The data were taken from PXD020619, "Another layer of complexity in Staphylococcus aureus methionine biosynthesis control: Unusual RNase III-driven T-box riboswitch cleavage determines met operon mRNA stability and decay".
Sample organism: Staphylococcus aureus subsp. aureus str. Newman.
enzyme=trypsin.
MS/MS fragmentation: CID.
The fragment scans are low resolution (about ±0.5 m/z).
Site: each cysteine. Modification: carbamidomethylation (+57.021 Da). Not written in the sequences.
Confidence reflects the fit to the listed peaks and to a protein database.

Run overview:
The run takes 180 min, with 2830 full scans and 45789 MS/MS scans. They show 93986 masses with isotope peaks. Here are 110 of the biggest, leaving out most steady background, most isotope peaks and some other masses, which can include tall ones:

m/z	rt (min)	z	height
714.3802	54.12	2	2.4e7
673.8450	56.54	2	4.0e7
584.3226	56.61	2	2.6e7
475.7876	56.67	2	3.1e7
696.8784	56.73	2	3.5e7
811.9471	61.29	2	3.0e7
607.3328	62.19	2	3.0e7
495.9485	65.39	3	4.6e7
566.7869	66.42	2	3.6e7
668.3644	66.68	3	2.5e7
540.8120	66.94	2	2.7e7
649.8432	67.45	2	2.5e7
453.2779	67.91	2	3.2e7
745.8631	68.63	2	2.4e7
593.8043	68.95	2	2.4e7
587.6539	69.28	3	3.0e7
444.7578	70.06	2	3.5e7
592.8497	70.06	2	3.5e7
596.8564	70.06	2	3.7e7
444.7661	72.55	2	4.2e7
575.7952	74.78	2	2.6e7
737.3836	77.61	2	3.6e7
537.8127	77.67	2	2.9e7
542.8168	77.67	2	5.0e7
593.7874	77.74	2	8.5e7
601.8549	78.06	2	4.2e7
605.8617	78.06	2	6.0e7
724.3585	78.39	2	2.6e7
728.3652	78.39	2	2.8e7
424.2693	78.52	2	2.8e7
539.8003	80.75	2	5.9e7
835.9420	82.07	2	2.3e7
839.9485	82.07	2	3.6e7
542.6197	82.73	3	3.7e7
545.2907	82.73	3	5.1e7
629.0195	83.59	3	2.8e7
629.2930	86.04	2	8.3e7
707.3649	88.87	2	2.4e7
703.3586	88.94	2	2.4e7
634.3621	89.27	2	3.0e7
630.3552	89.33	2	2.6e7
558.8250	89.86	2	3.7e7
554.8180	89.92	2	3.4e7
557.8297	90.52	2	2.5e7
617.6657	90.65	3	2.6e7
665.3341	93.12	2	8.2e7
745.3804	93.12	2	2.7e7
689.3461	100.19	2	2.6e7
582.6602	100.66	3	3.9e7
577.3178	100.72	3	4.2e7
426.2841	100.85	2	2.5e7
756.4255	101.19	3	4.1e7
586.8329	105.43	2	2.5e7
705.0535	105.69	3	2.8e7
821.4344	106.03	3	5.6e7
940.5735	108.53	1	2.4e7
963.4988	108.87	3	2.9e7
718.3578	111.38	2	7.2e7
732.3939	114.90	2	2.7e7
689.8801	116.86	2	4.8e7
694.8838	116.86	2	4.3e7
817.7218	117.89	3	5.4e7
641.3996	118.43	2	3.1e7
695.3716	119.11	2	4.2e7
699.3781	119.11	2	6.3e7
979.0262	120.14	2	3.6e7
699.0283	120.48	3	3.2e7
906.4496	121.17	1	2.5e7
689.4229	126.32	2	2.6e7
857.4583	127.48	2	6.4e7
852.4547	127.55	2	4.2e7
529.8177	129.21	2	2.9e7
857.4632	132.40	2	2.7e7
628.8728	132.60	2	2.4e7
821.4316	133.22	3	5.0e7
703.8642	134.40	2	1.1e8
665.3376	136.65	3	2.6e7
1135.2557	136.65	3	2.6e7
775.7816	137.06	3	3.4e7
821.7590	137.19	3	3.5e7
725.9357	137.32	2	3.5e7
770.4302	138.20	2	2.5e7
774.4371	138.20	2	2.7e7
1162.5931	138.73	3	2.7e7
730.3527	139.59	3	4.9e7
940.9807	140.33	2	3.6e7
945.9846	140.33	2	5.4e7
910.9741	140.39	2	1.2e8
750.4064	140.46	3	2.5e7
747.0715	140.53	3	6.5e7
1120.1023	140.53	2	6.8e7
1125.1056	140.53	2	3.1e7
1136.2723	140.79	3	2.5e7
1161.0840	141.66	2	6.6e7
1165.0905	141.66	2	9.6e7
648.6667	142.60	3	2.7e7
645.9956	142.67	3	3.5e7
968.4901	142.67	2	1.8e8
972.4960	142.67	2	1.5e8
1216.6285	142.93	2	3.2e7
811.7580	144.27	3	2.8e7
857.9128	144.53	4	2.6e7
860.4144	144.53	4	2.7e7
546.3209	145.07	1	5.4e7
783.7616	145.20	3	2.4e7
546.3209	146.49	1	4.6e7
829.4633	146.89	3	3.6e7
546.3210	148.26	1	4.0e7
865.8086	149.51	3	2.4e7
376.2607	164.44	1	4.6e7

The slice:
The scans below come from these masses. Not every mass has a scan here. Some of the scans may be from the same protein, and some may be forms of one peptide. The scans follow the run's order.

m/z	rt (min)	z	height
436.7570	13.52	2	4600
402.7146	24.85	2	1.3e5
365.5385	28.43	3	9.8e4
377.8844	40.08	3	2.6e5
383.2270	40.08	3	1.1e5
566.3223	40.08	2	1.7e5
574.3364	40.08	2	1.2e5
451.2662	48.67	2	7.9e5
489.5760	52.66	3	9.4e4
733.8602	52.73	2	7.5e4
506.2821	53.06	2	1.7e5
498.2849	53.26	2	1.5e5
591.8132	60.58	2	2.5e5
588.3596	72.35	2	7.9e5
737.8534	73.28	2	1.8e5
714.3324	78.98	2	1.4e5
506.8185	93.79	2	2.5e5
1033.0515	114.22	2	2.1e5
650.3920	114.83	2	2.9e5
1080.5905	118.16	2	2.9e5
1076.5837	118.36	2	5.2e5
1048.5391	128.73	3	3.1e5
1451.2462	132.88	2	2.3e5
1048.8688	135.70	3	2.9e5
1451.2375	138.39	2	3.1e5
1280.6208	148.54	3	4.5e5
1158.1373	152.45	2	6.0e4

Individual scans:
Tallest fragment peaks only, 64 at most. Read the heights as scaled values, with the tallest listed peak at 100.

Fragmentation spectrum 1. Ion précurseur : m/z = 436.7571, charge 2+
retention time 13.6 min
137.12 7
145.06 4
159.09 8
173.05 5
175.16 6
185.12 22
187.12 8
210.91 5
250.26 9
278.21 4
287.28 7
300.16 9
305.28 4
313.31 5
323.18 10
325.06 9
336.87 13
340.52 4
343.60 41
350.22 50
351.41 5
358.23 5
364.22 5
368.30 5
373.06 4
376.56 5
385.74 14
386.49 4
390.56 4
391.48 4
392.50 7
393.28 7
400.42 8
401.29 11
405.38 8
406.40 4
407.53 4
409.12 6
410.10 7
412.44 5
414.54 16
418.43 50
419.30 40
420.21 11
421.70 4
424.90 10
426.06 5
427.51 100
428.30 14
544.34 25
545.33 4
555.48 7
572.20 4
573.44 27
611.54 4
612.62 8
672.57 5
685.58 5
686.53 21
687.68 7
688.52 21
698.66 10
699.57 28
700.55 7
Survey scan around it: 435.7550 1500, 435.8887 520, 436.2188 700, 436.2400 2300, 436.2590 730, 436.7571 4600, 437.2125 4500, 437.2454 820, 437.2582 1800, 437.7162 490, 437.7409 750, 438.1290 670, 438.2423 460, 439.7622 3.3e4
Possible peptides: {"SVLK(+8.01)HDR(+10.01)": "95%"}
Fragment assignments: 159.09 (a2) | 185.12 (y1) | 187.12 (b2) | 300.16 (y2 or b3) | 343.60 (y5++) | 418.43 (b4-H2O) | 427.51 (precursor-H2O++) | 573.44 (y4 or b5) | 686.53 (y5) | 687.68 (y5 iso1) | 688.52 (b6)

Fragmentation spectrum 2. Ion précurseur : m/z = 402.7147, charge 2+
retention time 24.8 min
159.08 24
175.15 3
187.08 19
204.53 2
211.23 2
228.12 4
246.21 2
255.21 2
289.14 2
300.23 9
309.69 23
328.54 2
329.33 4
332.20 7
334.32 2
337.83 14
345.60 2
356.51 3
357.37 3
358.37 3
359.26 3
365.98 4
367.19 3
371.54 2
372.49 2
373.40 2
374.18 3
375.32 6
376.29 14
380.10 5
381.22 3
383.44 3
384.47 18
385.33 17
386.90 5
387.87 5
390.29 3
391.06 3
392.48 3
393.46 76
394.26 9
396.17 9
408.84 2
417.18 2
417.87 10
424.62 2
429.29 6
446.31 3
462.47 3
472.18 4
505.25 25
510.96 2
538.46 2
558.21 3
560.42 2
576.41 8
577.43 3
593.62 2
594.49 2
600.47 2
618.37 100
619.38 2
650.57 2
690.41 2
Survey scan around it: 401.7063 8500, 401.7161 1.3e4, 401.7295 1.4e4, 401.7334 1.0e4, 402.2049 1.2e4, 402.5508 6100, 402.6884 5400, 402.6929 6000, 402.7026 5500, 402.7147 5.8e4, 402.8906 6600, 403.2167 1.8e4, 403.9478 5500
Possible peptides: {"SVLESNR": "99%"}
Fragment assignments: 159.08 (a2) | 175.15 (y1) | 187.08 (b2) | 289.14 (y2) | 300.23 (b3) | 309.69 (y5++) | 376.29 (y3) | 393.46 (precursor-H2O++) | 429.29 (b4) | 505.25 (y4) | 618.37 (y5) | 619.38 (y5 iso1)

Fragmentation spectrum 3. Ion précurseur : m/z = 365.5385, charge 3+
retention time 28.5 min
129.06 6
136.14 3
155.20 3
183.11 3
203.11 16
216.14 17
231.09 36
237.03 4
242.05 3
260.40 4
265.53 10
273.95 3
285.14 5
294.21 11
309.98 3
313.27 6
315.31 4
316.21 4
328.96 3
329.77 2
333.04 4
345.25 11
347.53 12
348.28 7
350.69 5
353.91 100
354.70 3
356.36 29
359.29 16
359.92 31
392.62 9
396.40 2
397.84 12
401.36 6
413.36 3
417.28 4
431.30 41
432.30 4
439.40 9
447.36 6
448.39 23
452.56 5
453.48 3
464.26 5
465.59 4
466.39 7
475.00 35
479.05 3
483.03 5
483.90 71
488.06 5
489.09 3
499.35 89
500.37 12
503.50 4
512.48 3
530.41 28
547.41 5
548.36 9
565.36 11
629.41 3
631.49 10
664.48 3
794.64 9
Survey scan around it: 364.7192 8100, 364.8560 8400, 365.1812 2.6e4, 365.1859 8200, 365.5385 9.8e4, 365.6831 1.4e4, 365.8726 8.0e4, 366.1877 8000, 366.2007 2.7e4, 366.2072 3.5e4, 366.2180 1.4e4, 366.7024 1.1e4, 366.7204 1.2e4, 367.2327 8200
Possible peptides: {"KATYTVHFK": "99%"}
Fragment assignments: 136.14 (imm(Y)) | 216.14 (y3++) | 265.53 (y4++ or y6+++) | 294.21 (y2) | 359.92 (precursor-H2O+++) | 397.84 (y6++) | 401.36 (b7++) | 431.30 (y3) | 432.30 (y3 iso1) | 439.40 (y7-H2O++) | 448.39 (y7++) | 464.26 (b4) | 475.00 (b8++) | 483.90 (y8++) | 530.41 (y4) | 548.36 (b5-NH3) | 565.36 (b5) | 631.49 (y5) | 664.48 (b6) | 794.64 (y6)

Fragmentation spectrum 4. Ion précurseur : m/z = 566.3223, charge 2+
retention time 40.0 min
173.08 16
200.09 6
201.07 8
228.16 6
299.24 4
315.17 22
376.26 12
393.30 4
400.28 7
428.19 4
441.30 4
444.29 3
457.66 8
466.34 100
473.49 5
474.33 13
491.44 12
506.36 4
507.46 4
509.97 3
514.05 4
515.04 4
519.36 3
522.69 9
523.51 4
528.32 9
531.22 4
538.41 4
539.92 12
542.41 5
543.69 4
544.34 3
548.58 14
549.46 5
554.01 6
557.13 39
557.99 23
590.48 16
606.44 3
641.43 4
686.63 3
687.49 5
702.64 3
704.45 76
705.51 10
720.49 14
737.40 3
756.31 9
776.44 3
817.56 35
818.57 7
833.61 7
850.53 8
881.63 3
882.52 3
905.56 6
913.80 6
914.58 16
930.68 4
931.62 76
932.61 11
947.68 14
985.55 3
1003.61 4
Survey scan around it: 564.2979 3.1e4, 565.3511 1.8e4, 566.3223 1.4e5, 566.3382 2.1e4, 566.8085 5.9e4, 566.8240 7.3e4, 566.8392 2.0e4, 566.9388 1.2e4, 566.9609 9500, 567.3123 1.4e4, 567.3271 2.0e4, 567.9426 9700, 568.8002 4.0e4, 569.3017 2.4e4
Possible peptides: {"SININVDTKK": "99%"}
Fragment assignments: 173.08 (a2) | 201.07 (b2) | 315.17 (b3) | 376.26 (y3) | 400.28 (a4) | 428.19 (b4) | 466.34 (y8++) | 474.33 (y4-NH3) | 491.44 (y4) | 542.41 (b5) | 557.13 (precursor-H2O++) | 590.48 (y5) | 641.43 (b6) | 687.49 (y6-NH3) | 704.45 (y6) | 705.51 (y6 iso1) | 756.31 (b7) | 817.56 (y7) | 818.57 (y7 iso1) | 914.58 (y8-NH3) | 931.62 (y8) | 932.61 (y8 iso1) | 985.55 (b9)

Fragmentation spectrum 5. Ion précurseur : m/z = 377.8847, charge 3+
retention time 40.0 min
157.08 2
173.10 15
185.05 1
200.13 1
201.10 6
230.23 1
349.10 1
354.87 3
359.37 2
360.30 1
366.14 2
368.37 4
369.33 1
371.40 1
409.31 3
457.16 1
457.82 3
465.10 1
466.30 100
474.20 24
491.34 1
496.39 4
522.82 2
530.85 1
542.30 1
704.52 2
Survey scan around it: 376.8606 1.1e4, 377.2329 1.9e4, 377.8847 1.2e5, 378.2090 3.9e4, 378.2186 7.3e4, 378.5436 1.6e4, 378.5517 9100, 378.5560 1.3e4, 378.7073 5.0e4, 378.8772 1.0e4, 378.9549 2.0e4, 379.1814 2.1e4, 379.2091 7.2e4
Same neutral mass as scan 4, in a different charge state and at about the same time. Recurring here: scan 4's b2, y6 and y8++.
Possible peptides: {"SININVDTKK": "99%"}
Fragment assignments: 173.10 (a2) | 201.10 (b2) | 409.31 (y7++) | 466.30 (y8++) | 474.20 (y4-NH3) | 522.82 (y9++) | 704.52 (y6)

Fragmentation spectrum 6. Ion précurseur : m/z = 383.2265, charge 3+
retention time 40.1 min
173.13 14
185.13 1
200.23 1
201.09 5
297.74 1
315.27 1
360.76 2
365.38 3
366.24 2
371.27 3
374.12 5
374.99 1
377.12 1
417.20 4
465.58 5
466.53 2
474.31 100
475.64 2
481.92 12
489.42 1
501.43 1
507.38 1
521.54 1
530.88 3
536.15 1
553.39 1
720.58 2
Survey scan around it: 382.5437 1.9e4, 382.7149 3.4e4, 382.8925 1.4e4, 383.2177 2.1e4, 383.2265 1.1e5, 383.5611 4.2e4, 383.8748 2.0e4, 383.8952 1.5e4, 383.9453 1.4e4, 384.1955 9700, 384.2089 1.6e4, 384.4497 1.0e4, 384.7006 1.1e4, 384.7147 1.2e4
Against scan 5, this peptide measures about 16.03 Da heavier. Recurring here: scan 5's b2. Shifted by that mass, divided by the ion's charge: scan 5's y7++ to 417.20, y8++ to 474.31, y9++ to 530.88.
Possible peptides: {"SININVDTK(+8.01)K(+8.01)": "99%"}
Fragment assignments: 173.13 (a2) | 201.09 (b2) | 417.20 (y7++) | 465.58 (y8-H2O++) | 474.31 (y8++) | 530.88 (y9++)

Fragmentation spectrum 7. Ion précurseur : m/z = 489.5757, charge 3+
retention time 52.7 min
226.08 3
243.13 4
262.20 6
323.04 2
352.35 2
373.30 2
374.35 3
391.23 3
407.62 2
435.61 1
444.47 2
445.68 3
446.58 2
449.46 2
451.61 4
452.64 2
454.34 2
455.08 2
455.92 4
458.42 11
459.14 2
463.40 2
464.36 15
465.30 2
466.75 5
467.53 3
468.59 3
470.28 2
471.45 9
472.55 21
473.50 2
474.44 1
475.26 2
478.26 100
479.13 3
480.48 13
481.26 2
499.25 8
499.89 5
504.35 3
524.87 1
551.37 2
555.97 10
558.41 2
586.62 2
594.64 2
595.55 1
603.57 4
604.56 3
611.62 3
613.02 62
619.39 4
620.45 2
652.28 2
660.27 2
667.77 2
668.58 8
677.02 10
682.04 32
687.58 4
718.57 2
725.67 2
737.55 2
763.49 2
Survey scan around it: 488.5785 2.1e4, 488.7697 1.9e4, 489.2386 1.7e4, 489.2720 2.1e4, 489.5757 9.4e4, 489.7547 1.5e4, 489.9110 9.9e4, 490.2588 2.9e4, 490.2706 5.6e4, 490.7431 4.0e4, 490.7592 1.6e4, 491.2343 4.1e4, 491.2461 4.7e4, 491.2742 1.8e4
Possible peptides: {"NQNISYKDLEDK": "99%"}
Fragment assignments: 243.13 (b2) | 262.20 (y2) | 391.23 (y3) | 455.92 (y7++) | 470.28 (b4) | 499.25 (y8++) | 504.35 (y4) | 555.97 (y9++) | 613.02 (y10++) | 619.39 (y5) | 620.45 (y5 iso1) | 677.02 (y11++)

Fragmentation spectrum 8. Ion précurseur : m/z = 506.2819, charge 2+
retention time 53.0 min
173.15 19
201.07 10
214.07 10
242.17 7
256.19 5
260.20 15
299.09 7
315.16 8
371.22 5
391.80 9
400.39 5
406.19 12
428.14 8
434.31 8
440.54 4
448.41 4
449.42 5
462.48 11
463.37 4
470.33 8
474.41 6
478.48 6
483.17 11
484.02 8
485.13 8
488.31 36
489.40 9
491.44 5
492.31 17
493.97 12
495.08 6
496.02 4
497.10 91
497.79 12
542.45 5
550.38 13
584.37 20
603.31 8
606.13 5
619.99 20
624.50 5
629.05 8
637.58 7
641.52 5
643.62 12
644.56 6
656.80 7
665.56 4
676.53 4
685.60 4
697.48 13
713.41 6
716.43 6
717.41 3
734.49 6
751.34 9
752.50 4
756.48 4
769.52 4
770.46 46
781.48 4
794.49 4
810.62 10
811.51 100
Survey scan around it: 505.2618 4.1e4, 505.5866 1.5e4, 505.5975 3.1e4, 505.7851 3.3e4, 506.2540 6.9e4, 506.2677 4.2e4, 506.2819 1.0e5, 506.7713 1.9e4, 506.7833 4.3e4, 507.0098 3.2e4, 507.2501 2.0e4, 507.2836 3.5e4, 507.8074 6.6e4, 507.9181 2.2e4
Against scan 4, the neutral mass is about 120.08 Da lighter. Recurring here: that scan's b2, b3, b5, b6 and b7. Shifted by that mass: scan 4's y3 to 256.19 (y2 here), y4 to 371.22 (y3 here), y5 to 470.33 (y4 here), y6 to 584.37 (y5 here), y7 to 697.48 (y6 here).
Possible peptides: {"SININVDTK(+8.01)": "99%"}
Fragment assignments: 173.15 (a2) | 201.07 (b2) | 256.19 (y2) | 315.16 (b3) | 371.22 (y3) | 406.19 (y7++) | 470.33 (y4) | 497.10 (precursor-H2O++) | 542.45 (b5) | 584.37 (y5) | 641.52 (b6) | 697.48 (y6) | 756.48 (b7) | 794.49 (y7-NH3) | 811.51 (y7)

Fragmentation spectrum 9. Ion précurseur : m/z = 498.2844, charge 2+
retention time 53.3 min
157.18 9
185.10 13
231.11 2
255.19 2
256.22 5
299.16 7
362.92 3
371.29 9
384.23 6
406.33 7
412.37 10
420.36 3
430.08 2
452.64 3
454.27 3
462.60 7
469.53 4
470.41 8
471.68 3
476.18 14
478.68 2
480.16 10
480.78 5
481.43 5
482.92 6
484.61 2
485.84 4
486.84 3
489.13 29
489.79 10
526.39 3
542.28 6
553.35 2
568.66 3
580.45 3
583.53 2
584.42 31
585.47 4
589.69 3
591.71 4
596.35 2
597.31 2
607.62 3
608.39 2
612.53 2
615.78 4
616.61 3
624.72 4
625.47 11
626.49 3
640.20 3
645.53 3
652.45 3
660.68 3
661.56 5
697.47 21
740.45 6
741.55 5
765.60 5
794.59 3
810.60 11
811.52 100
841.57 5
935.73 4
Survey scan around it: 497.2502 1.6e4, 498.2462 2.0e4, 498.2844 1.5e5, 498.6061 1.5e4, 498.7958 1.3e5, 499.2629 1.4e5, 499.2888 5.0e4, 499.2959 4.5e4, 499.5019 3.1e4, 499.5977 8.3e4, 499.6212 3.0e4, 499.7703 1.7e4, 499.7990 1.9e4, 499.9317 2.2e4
Possible peptides: {"AININVDTK(+8.01)": "99%"}
Fragment assignments: 157.18 (a2) | 185.10 (b2) | 256.22 (y2) | 299.16 (b3) | 371.29 (y3) | 406.33 (y7++) | 412.37 (b4) | 470.41 (y4) | 489.13 (precursor-H2O++) | 526.39 (b5) | 584.42 (y5) | 585.47 (y5 iso1) | 625.47 (b6) | 626.49 (b6 iso1) | 697.47 (y6) | 740.45 (b7) | 794.59 (y7-NH3) | 811.52 (y7) | 841.57 (b8)

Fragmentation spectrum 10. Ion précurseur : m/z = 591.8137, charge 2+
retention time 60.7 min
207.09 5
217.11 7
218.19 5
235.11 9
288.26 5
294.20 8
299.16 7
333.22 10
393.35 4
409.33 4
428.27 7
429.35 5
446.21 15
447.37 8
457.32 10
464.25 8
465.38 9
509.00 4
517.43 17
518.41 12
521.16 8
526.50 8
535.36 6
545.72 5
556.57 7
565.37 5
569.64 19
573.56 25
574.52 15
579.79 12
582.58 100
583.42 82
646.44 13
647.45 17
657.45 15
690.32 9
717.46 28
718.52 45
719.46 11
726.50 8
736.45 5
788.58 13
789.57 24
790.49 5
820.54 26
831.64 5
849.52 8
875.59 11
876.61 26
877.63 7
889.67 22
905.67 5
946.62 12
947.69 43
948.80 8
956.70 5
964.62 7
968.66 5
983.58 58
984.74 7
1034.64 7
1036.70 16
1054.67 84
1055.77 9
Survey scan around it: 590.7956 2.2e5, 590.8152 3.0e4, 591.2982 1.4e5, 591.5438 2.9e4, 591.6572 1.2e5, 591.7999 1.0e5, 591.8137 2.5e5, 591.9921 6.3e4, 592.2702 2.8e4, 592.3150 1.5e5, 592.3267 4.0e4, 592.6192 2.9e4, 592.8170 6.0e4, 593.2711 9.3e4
Possible peptides: {"KAYYTVYFK": "99%"}
Fragment assignments: 294.20 (y2) | 457.32 (y3) | 526.50 (b4) | 556.57 (y4) | 582.58 (precursor-H2O++) | 657.45 (y5) | 726.50 (b6) | 820.54 (y6) | 889.67 (b7) | 983.58 (y7) | 984.74 (y7 iso1) | 1036.70 (b8) | 1054.67 (y8) | 1055.77 (y8 iso1)

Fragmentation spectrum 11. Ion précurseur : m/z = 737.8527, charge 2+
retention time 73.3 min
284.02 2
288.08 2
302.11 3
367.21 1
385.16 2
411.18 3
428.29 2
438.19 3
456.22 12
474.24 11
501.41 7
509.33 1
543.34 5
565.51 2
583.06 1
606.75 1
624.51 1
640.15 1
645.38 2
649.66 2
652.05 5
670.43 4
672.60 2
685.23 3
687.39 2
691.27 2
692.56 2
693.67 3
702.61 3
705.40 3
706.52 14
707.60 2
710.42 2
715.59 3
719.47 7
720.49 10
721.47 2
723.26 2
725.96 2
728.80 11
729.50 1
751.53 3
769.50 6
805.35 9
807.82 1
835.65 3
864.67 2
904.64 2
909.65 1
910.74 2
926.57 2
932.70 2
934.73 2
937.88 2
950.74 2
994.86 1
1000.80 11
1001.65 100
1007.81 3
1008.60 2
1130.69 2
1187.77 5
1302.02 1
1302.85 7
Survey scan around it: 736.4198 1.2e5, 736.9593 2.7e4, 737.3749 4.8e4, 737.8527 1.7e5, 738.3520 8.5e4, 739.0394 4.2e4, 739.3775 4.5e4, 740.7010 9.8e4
Possible peptides: {"TADGEPVVYCLDK(+8.01)": "99%"}
Fragment assignments: 456.22 (b5-H2O) | 474.24 (b5) | 501.41 (y8++) | 543.34 (y4) | 652.05 (y11++) | 670.43 (b7) | 706.52 (y5) | 707.60 (y5 iso1) | 728.80 (precursor-H2O++) | 751.53 (b8-H2O) | 769.50 (b8) | 805.35 (y6) | 932.70 (b9) | 1001.65 (y8) | 1130.69 (y9)

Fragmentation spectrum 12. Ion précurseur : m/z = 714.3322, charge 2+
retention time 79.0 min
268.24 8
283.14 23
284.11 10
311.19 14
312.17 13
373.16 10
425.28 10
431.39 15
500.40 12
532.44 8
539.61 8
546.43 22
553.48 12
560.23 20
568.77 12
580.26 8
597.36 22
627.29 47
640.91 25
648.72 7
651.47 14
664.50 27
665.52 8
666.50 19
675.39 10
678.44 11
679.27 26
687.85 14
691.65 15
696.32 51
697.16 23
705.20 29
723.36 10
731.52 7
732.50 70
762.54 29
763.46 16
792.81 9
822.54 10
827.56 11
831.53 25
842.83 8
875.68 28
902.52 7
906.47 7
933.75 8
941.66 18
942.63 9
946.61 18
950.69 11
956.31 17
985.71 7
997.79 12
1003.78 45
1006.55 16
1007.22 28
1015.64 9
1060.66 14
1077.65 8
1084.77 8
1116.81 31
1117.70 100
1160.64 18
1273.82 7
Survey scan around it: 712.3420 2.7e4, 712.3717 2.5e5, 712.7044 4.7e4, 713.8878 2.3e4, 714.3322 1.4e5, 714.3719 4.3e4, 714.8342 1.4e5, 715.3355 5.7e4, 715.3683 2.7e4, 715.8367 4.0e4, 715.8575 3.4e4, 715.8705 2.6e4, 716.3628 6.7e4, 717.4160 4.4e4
Possible peptides: {"FYGNDVGEYDIK(+8.01)": "99%"}
Fragment assignments: 268.24 (y2) | 311.19 (b2) | 546.43 (y4) | 580.26 (b5-NH3) | 597.36 (b5) | 640.91 (y11++) | 675.39 (y5) | 678.44 (b6-H2O) | 696.32 (b6) | 697.16 (b6 iso1) | 732.50 (y6) | 831.53 (y7) | 946.61 (y8) | 1060.66 (y9) | 1117.70 (y10) | 1160.64 (b10) | 1273.82 (b11)

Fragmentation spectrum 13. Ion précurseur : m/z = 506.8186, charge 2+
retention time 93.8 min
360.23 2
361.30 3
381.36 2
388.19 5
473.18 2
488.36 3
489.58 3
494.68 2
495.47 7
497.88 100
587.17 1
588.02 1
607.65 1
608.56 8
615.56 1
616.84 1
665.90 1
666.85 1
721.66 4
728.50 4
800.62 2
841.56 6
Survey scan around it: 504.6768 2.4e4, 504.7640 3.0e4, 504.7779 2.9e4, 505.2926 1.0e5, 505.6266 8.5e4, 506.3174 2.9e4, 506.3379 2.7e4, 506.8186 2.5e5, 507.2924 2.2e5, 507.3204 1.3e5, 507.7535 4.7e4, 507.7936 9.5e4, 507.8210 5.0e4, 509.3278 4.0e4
Possible peptides: {"QYILNLIK(+8.01)": "99%"}
Fragment assignments: 361.30 (y6++) | 381.36 (y3) | 388.19 (b3-NH3) | 495.47 (y4) | 497.88 (precursor-H2O++) | 608.56 (y5) | 721.66 (y6) | 728.50 (b6-NH3) | 841.56 (b7-NH3)

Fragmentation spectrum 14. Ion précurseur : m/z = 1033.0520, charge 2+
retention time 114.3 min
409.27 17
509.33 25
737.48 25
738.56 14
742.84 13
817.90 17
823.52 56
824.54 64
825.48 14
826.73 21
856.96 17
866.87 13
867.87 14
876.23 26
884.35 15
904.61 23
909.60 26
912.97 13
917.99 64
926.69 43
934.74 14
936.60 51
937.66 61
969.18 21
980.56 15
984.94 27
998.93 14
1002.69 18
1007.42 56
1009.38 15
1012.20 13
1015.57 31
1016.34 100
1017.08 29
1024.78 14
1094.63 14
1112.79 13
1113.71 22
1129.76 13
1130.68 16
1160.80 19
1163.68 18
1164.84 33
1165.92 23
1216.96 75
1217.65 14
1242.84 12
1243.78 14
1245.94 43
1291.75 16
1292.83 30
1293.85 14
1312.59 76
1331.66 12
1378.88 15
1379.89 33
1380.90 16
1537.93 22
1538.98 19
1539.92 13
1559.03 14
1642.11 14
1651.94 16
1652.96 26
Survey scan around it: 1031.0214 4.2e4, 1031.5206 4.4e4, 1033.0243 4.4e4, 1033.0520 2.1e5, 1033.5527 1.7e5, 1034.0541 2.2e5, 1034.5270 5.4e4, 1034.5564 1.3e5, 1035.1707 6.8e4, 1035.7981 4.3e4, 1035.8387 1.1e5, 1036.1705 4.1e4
Possible peptides: {"TITVNGTSQNILSNLTFNK": "90%"}
Fragment assignments: 509.33 (y4) | 823.52 (y7) | 936.60 (y8) | 1016.34 (b10) | 1129.76 (b11) | 1163.68 (y10) | 1242.84 (b12) | 1291.75 (y11) | 1378.88 (y12)

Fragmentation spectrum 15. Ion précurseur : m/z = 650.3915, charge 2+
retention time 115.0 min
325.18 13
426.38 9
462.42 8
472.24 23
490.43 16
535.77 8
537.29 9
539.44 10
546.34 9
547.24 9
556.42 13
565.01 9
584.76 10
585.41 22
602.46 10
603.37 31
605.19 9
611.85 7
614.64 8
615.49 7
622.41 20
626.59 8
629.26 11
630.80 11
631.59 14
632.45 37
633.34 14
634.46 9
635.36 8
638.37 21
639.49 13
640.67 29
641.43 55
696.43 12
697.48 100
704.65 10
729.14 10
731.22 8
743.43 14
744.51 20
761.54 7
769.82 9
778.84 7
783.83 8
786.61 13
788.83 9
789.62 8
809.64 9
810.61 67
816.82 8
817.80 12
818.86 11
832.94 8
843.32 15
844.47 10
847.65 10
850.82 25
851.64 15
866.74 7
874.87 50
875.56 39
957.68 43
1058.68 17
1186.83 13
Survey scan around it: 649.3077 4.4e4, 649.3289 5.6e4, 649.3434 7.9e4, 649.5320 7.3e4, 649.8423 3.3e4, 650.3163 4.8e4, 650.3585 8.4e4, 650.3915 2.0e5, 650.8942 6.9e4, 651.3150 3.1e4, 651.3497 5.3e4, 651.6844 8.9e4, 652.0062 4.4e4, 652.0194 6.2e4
Possible peptides: {"IGATFIGTLTGLK(+8.01)": "50%", "LGATFIGTLTGLK(+8.01)": "50%"}
I/L variants: identical fragment masses.
Fragment assignments, assuming the first: 325.18 (y3 or b4-H2O) | 426.38 (y4) | 462.42 (a5) | 472.24 (b5-H2O) | 490.43 (b5) | 539.44 (y5) | 585.41 (b6-H2O) | 603.37 (b6) | 640.67 (y6) | 641.43 (precursor-H2O++) | 697.48 (y7) | 743.43 (b8-H2O) | 761.54 (b8) | 810.61 (y8) | 874.87 (b9) | 957.68 (y9) | 1058.68 (y10) | 1186.83 (y12)

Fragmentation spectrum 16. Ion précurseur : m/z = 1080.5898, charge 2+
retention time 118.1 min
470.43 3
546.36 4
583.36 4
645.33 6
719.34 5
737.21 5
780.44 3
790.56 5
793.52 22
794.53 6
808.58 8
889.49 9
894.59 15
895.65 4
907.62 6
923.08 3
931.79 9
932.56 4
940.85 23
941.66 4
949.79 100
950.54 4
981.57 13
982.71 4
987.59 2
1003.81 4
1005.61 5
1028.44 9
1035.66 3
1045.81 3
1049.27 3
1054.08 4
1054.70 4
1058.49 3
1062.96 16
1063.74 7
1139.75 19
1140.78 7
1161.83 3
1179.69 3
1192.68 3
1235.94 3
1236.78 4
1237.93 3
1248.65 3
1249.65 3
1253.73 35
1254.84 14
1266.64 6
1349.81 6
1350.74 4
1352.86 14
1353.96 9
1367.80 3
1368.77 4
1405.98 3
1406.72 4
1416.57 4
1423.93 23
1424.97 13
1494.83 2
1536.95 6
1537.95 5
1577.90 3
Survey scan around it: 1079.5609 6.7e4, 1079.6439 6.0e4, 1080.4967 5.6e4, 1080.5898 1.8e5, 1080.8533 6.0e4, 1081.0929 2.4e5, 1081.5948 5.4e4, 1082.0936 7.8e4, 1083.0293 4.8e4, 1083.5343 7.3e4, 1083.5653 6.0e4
Possible peptides: {"YVPYTIAVNGTSTPILSDLK(+8.01)": "99%"}
Fragment assignments: 470.43 (y4) | 583.36 (y5) | 780.44 (a7) | 790.56 (b7-H2O) | 793.52 (y7) | 794.53 (y7 iso1) | 808.58 (b7) | 889.49 (b8-H2O) | 894.59 (y8) | 895.65 (y8 iso1) | 907.62 (b8) | 940.85 (y18-H2O++) | 949.79 (y18++) | 981.57 (y9) | 982.71 (y9 iso1) | 1139.75 (y11) | 1140.78 (y11 iso1) | 1179.69 (b11) | 1236.78 (y12-NH3) | 1237.93 (y12-NH3 iso1) | 1248.65 (b12-H2O) | 1249.65 (b12-NH3) | 1253.73 (y12) | 1254.84 (y12 iso1) | 1266.64 (b12) | 1349.81 (b13-H2O) | 1352.86 (y13) | 1353.96 (y13 iso1) | 1367.80 (b13) | 1423.93 (y14) | 1424.97 (y14 iso1) | 1536.95 (y15) | 1537.95 (y15 iso1) | 1577.90 (b15)

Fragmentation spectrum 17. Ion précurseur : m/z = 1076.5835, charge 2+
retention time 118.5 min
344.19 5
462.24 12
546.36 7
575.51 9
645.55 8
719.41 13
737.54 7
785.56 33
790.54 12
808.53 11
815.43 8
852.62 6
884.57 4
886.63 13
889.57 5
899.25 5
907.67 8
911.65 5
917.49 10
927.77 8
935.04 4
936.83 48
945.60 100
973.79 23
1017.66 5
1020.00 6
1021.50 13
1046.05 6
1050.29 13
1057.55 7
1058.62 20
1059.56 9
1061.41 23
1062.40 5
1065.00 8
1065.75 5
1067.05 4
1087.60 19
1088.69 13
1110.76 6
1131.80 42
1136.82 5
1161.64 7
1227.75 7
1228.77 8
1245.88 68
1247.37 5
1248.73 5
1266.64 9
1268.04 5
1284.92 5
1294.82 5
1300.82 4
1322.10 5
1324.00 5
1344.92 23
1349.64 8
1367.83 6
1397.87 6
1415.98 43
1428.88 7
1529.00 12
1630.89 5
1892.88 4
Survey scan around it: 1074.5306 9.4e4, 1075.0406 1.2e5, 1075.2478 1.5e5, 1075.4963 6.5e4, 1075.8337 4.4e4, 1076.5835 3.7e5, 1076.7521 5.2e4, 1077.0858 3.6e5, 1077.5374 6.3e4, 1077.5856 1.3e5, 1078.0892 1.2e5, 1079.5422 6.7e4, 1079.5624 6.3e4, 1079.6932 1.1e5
Against scan 16, the neutral mass is about 8.01 Da lighter. The peaks in common include scan 16's b7, b8, b12 and b13. Shifted by that mass: that scan's y4 to 462.24, y5 to 575.51, y7 to 785.56, y8 to 886.63, y9 to 973.79.
Possible peptides: {"YVPYTIAVNGTSTPILSDLK": "99%"}
Fragment assignments: 462.24 (y4) | 575.51 (y5) | 719.41 (b6-H2O) | 737.54 (b6) | 785.56 (y7) | 790.54 (b7-H2O) | 808.53 (b7) | 886.63 (y8) | 889.57 (b8-H2O) | 907.67 (b8) | 936.83 (y18-H2O++) | 945.60 (y18++) | 973.79 (y9) | 1021.50 (b9) | 1131.80 (y11) | 1161.64 (b11-H2O) | 1227.75 (y12-H2O) | 1228.77 (y12-NH3) | 1245.88 (y12) | 1248.73 (b12-H2O) | 1266.64 (b12) | 1344.92 (y13) | 1367.83 (b13) | 1397.87 (y14-H2O) | 1415.98 (y14) | 1529.00 (y15)

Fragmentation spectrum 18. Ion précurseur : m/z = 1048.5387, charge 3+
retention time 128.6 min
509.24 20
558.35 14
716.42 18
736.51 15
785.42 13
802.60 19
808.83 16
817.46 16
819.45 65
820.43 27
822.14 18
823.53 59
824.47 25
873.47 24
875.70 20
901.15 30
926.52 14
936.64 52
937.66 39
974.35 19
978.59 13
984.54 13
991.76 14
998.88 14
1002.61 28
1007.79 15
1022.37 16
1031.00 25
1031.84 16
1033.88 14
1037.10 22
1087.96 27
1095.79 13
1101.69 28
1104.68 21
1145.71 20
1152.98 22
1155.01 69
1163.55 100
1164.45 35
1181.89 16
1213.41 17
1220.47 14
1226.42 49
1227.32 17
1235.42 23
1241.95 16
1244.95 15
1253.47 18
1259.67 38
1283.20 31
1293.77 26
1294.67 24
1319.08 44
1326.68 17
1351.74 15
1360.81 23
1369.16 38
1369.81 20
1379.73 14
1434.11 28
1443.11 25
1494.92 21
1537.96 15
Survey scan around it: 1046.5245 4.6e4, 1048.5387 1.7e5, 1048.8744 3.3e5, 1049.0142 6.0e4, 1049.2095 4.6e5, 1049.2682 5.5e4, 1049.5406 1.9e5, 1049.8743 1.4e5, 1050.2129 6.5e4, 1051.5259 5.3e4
Against scan 14, the neutral mass is about 1078.50 Da heavier. Shared peaks include that scan's y4, y7 and y8.
Possible peptides: {"DKANYQVPYTITVNGTSQNILSNLTFNK": "90%"}
Fragment assignments: 509.24 (y4) | 736.51 (y6) | 819.45 (b7) | 820.43 (b7 iso1) | 823.53 (y7) | 824.47 (y7 iso1) | 875.70 (y16++) | 936.64 (y8) | 937.66 (y8 iso1) | 1095.79 (b20-H2O++) | 1104.68 (b20++) | 1145.71 (y10-H2O) | 1163.55 (y21++ or y10) | 1293.77 (b11) | 1294.67 (b11 iso1) | 1360.81 (y12-H2O) | 1369.16 (b25++)

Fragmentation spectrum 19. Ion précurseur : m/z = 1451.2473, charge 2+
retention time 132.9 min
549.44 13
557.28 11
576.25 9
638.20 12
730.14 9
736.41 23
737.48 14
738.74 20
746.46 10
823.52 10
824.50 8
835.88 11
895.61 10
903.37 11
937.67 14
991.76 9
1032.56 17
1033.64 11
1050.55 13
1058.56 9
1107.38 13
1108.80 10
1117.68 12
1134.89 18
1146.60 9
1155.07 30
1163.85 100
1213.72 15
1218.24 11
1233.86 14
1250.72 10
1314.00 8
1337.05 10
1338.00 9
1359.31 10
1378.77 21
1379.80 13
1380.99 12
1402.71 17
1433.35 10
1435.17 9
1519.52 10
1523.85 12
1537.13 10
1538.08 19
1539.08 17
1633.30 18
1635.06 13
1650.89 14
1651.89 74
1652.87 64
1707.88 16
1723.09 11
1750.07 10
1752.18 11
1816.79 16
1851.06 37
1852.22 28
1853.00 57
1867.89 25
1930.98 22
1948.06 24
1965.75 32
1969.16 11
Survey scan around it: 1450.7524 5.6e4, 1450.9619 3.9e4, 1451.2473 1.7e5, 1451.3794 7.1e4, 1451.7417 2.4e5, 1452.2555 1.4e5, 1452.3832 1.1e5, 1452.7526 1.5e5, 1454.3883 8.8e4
Possible peptides: {"ANYQVPYTITVNGTSQNILSNLTFNK isolated at M+1": "85%"}
Fragment assignments: 576.25 (b5) | 736.41 (y6) | 737.48 (y6 iso1) | 823.52 (y7) | 1032.56 (b9-H2O) | 1050.55 (b9) | 1163.85 (y10) | 1250.72 (b11) | 1378.77 (y12) | 1379.80 (y12 iso1) | 1650.89 (y15) | 1750.07 (y16) | 1851.06 (y17) | 1852.22 (y17 iso1) | 1948.06 (b18-NH3)

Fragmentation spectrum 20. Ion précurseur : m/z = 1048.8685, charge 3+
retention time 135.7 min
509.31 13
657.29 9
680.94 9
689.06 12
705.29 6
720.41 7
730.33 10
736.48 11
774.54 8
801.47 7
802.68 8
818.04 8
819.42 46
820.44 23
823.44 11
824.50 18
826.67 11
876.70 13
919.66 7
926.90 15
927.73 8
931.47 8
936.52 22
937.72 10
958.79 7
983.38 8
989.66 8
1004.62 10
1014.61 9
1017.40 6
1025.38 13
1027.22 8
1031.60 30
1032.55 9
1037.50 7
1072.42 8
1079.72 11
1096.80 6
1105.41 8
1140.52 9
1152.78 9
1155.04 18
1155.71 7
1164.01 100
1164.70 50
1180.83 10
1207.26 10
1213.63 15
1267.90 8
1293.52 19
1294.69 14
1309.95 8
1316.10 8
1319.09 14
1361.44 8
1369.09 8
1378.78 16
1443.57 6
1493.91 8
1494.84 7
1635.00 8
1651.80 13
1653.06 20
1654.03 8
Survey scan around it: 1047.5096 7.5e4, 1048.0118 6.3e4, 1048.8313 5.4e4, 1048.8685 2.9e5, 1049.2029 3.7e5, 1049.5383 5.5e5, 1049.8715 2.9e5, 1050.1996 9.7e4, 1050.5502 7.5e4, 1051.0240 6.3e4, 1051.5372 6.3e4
Against scan 18, the neutral mass is about 0.99 Da heavier. The peaks in common include that scan's b7, b25++, y4, y6, y7 and y8.
Possible peptides: {"DKANYQVPYTITVN(+0.98)GTSQNILSNLTFNK": "80%", "DKANYQVPYTITVNGTSQN(+0.98)ILSNLTFNK": "15%"}
Localization is not certain.
Fragment assignments, assuming the first: 509.31 (y4) | 720.41 (b6) | 736.48 (y6) | 801.47 (b7-H2O) | 819.42 (b7) | 820.44 (b7 iso1) | 823.44 (y7) | 824.50 (b15-H2O++) | 826.67 (y15++) | 936.52 (y8) | 983.38 (y18++) | 1031.60 (y9-H2O) | 1032.55 (y9-H2O iso1) | 1152.78 (b21-H2O++) | 1164.01 (y21++) | 1213.63 (y22++) | 1319.09 (b24++) | 1369.09 (b25++) | 1378.78 (y12) | 1493.91 (b13) | 1494.84 (b13 iso1) | 1651.80 (y15)

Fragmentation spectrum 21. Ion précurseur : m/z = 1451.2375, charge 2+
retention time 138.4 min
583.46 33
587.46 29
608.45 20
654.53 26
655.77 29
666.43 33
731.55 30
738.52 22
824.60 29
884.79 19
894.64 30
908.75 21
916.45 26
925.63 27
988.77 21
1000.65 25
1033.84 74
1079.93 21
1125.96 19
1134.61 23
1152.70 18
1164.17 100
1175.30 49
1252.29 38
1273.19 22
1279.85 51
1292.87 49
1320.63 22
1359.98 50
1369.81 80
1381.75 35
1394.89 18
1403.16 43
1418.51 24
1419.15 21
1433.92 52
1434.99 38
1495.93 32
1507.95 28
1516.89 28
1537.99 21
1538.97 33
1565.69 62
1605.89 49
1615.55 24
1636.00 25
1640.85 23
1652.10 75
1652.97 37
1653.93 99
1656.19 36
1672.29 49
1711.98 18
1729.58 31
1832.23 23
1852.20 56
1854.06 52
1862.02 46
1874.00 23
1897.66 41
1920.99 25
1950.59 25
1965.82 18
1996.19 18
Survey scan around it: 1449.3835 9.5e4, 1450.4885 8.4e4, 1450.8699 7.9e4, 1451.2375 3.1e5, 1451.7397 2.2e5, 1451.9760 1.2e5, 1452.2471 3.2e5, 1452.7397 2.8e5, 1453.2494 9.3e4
Possible peptides: {"ANYQVPYTITVNGTSQNILSNLTFN(+0.98)K": "20%", "ANYQVPYTITVNGTSQNILSN(+0.98)LTFNK": "15%", "ANYQVPYTITVNGTSQN(+0.98)ILSNLTFNK": "10%"}
Localization is not certain.
Fragment assignments, assuming the first: 824.60 (y7) | 1033.84 (y19++ or b9-NH3) | 1134.61 (b10-NH3) | 1292.87 (y11) | 1537.99 (y14) | 1652.10 (y15) | 1652.97 (y15 iso1) | 1852.20 (y17)

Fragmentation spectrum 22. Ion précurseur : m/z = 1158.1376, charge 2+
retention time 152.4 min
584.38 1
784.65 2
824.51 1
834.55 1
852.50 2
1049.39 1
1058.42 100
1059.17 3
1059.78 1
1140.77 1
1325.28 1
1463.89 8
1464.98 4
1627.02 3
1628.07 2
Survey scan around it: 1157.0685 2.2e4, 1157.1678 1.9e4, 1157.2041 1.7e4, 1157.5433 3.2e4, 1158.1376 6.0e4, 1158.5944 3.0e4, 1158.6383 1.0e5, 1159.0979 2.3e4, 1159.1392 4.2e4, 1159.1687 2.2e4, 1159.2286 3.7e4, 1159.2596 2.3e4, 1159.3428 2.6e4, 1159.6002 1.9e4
Possible peptides: {"SLPPFFYPLNELISIGQMIK(+8.01)": "90%"}
Fragment assignments: 584.38 (y5) | 784.65 (y7) | 824.51 (a7) | 834.55 (b7-H2O) | 852.50 (b7) | 1058.42 (y18++) | 1463.89 (y13) | 1464.98 (y13 iso1) | 1627.02 (y14) | 1628.07 (y14 iso1)

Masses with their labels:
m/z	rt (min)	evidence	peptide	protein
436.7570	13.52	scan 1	SVLK(+8.01)HDR(+10.01)	NWMN_1872 (or a close relative)
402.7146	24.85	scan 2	SVLESNR	NWMN_1872 (or a close relative)
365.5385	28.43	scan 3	KATYTVHFK	NWMN_1872 (or a close relative)
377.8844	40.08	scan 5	SININVDTKK	NWMN_1872 (or a close relative)
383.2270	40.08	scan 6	SININVDTK(+8.01)K(+8.01)	NWMN_1872 (or a close relative)
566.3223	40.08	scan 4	SININVDTKK	NWMN_1872 (or a close relative)
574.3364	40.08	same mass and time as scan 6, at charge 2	SININVDTK(+8.01)K(+8.01)	NWMN_1872 (or a close relative)
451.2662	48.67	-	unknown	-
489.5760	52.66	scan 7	NQNISYKDLEDK	NWMN_1872
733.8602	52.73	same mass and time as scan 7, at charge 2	NQNISYKDLEDK	NWMN_1872
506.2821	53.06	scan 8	SININVDTK(+8.01)	NWMN_1872 (or a close relative)
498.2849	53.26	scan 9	AININVDTK(+8.01)	NWMN_1872
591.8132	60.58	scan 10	KAYYTVYFK	NWMN_1872 (or a close relative)
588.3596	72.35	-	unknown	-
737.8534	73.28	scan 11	TADGEPVVYCLDK(+8.01)	Transcriptional regulator, GntR family protein (A0A0H3K8E7)
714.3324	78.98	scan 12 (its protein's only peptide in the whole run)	FYGNDVGEYDIK(+8.01)	Uncharacterized protein (A0A0H3KGA2) (rests on one peptide)
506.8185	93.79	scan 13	QYILNLIK(+8.01)	Transcriptional regulator, GntR family protein (A0A0H3K8E7)
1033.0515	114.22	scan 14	TITVNGTSQNILSNLTFNK	NWMN_1872 (or a close relative)
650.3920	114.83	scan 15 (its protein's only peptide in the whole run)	IGATFIGTLTGLK(+8.01) (I or L uncertain)	Haloacid dehalogenase-like hydrolase (A0A0H3K918) (rests on one peptide)
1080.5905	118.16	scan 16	YVPYTIAVNGTSTPILSDLK(+8.01)	NWMN_1872
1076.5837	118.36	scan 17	YVPYTIAVNGTSTPILSDLK	NWMN_1872
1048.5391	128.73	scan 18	DKANYQVPYTITVNGTSQNILSNLTFNK	NWMN_1872
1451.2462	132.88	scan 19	ANYQVPYTITVNGTSQNILSNLTFNK isolated at M+1	NWMN_1872
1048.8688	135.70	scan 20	DKANYQVPYTITVN(+0.98)GTSQNILSNLTFNK (site uncertain)	NWMN_1872
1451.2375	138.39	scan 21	ANYQVPYTITVNGTSQNILSNLTFN(+0.98)K (only a guess)	NWMN_1872, if the peptide is right
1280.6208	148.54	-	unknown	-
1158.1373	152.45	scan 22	SLPPFFYPLNELISIGQMIK(+8.01)	Transcriptional regulator, GntR family protein (A0A0H3K8E7)

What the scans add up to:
- Scans 1, 2, 3, 4, 5, 6, 7, 8, 9, 10, 14, 16, 17, 18, 19 and 20: 12 peptides of 65 kDa membrane protein (NWMN_1872, A6QIG2). These scans cover residues 139-147, 156-195, 198-204, 250-259, 307-313, 325-333, 375-394 and 430-438 of its 584 residues. 7 of the peptides could also come from a close relative. Scan 21 may belong here too.
- Scans 11, 13 and 22: 3 peptides of Transcriptional regulator, GntR family protein (NWMN_1186, A0A0H3K8E7). These scans cover residues 12-19, 71-90 and 132-144 of its 237 residues.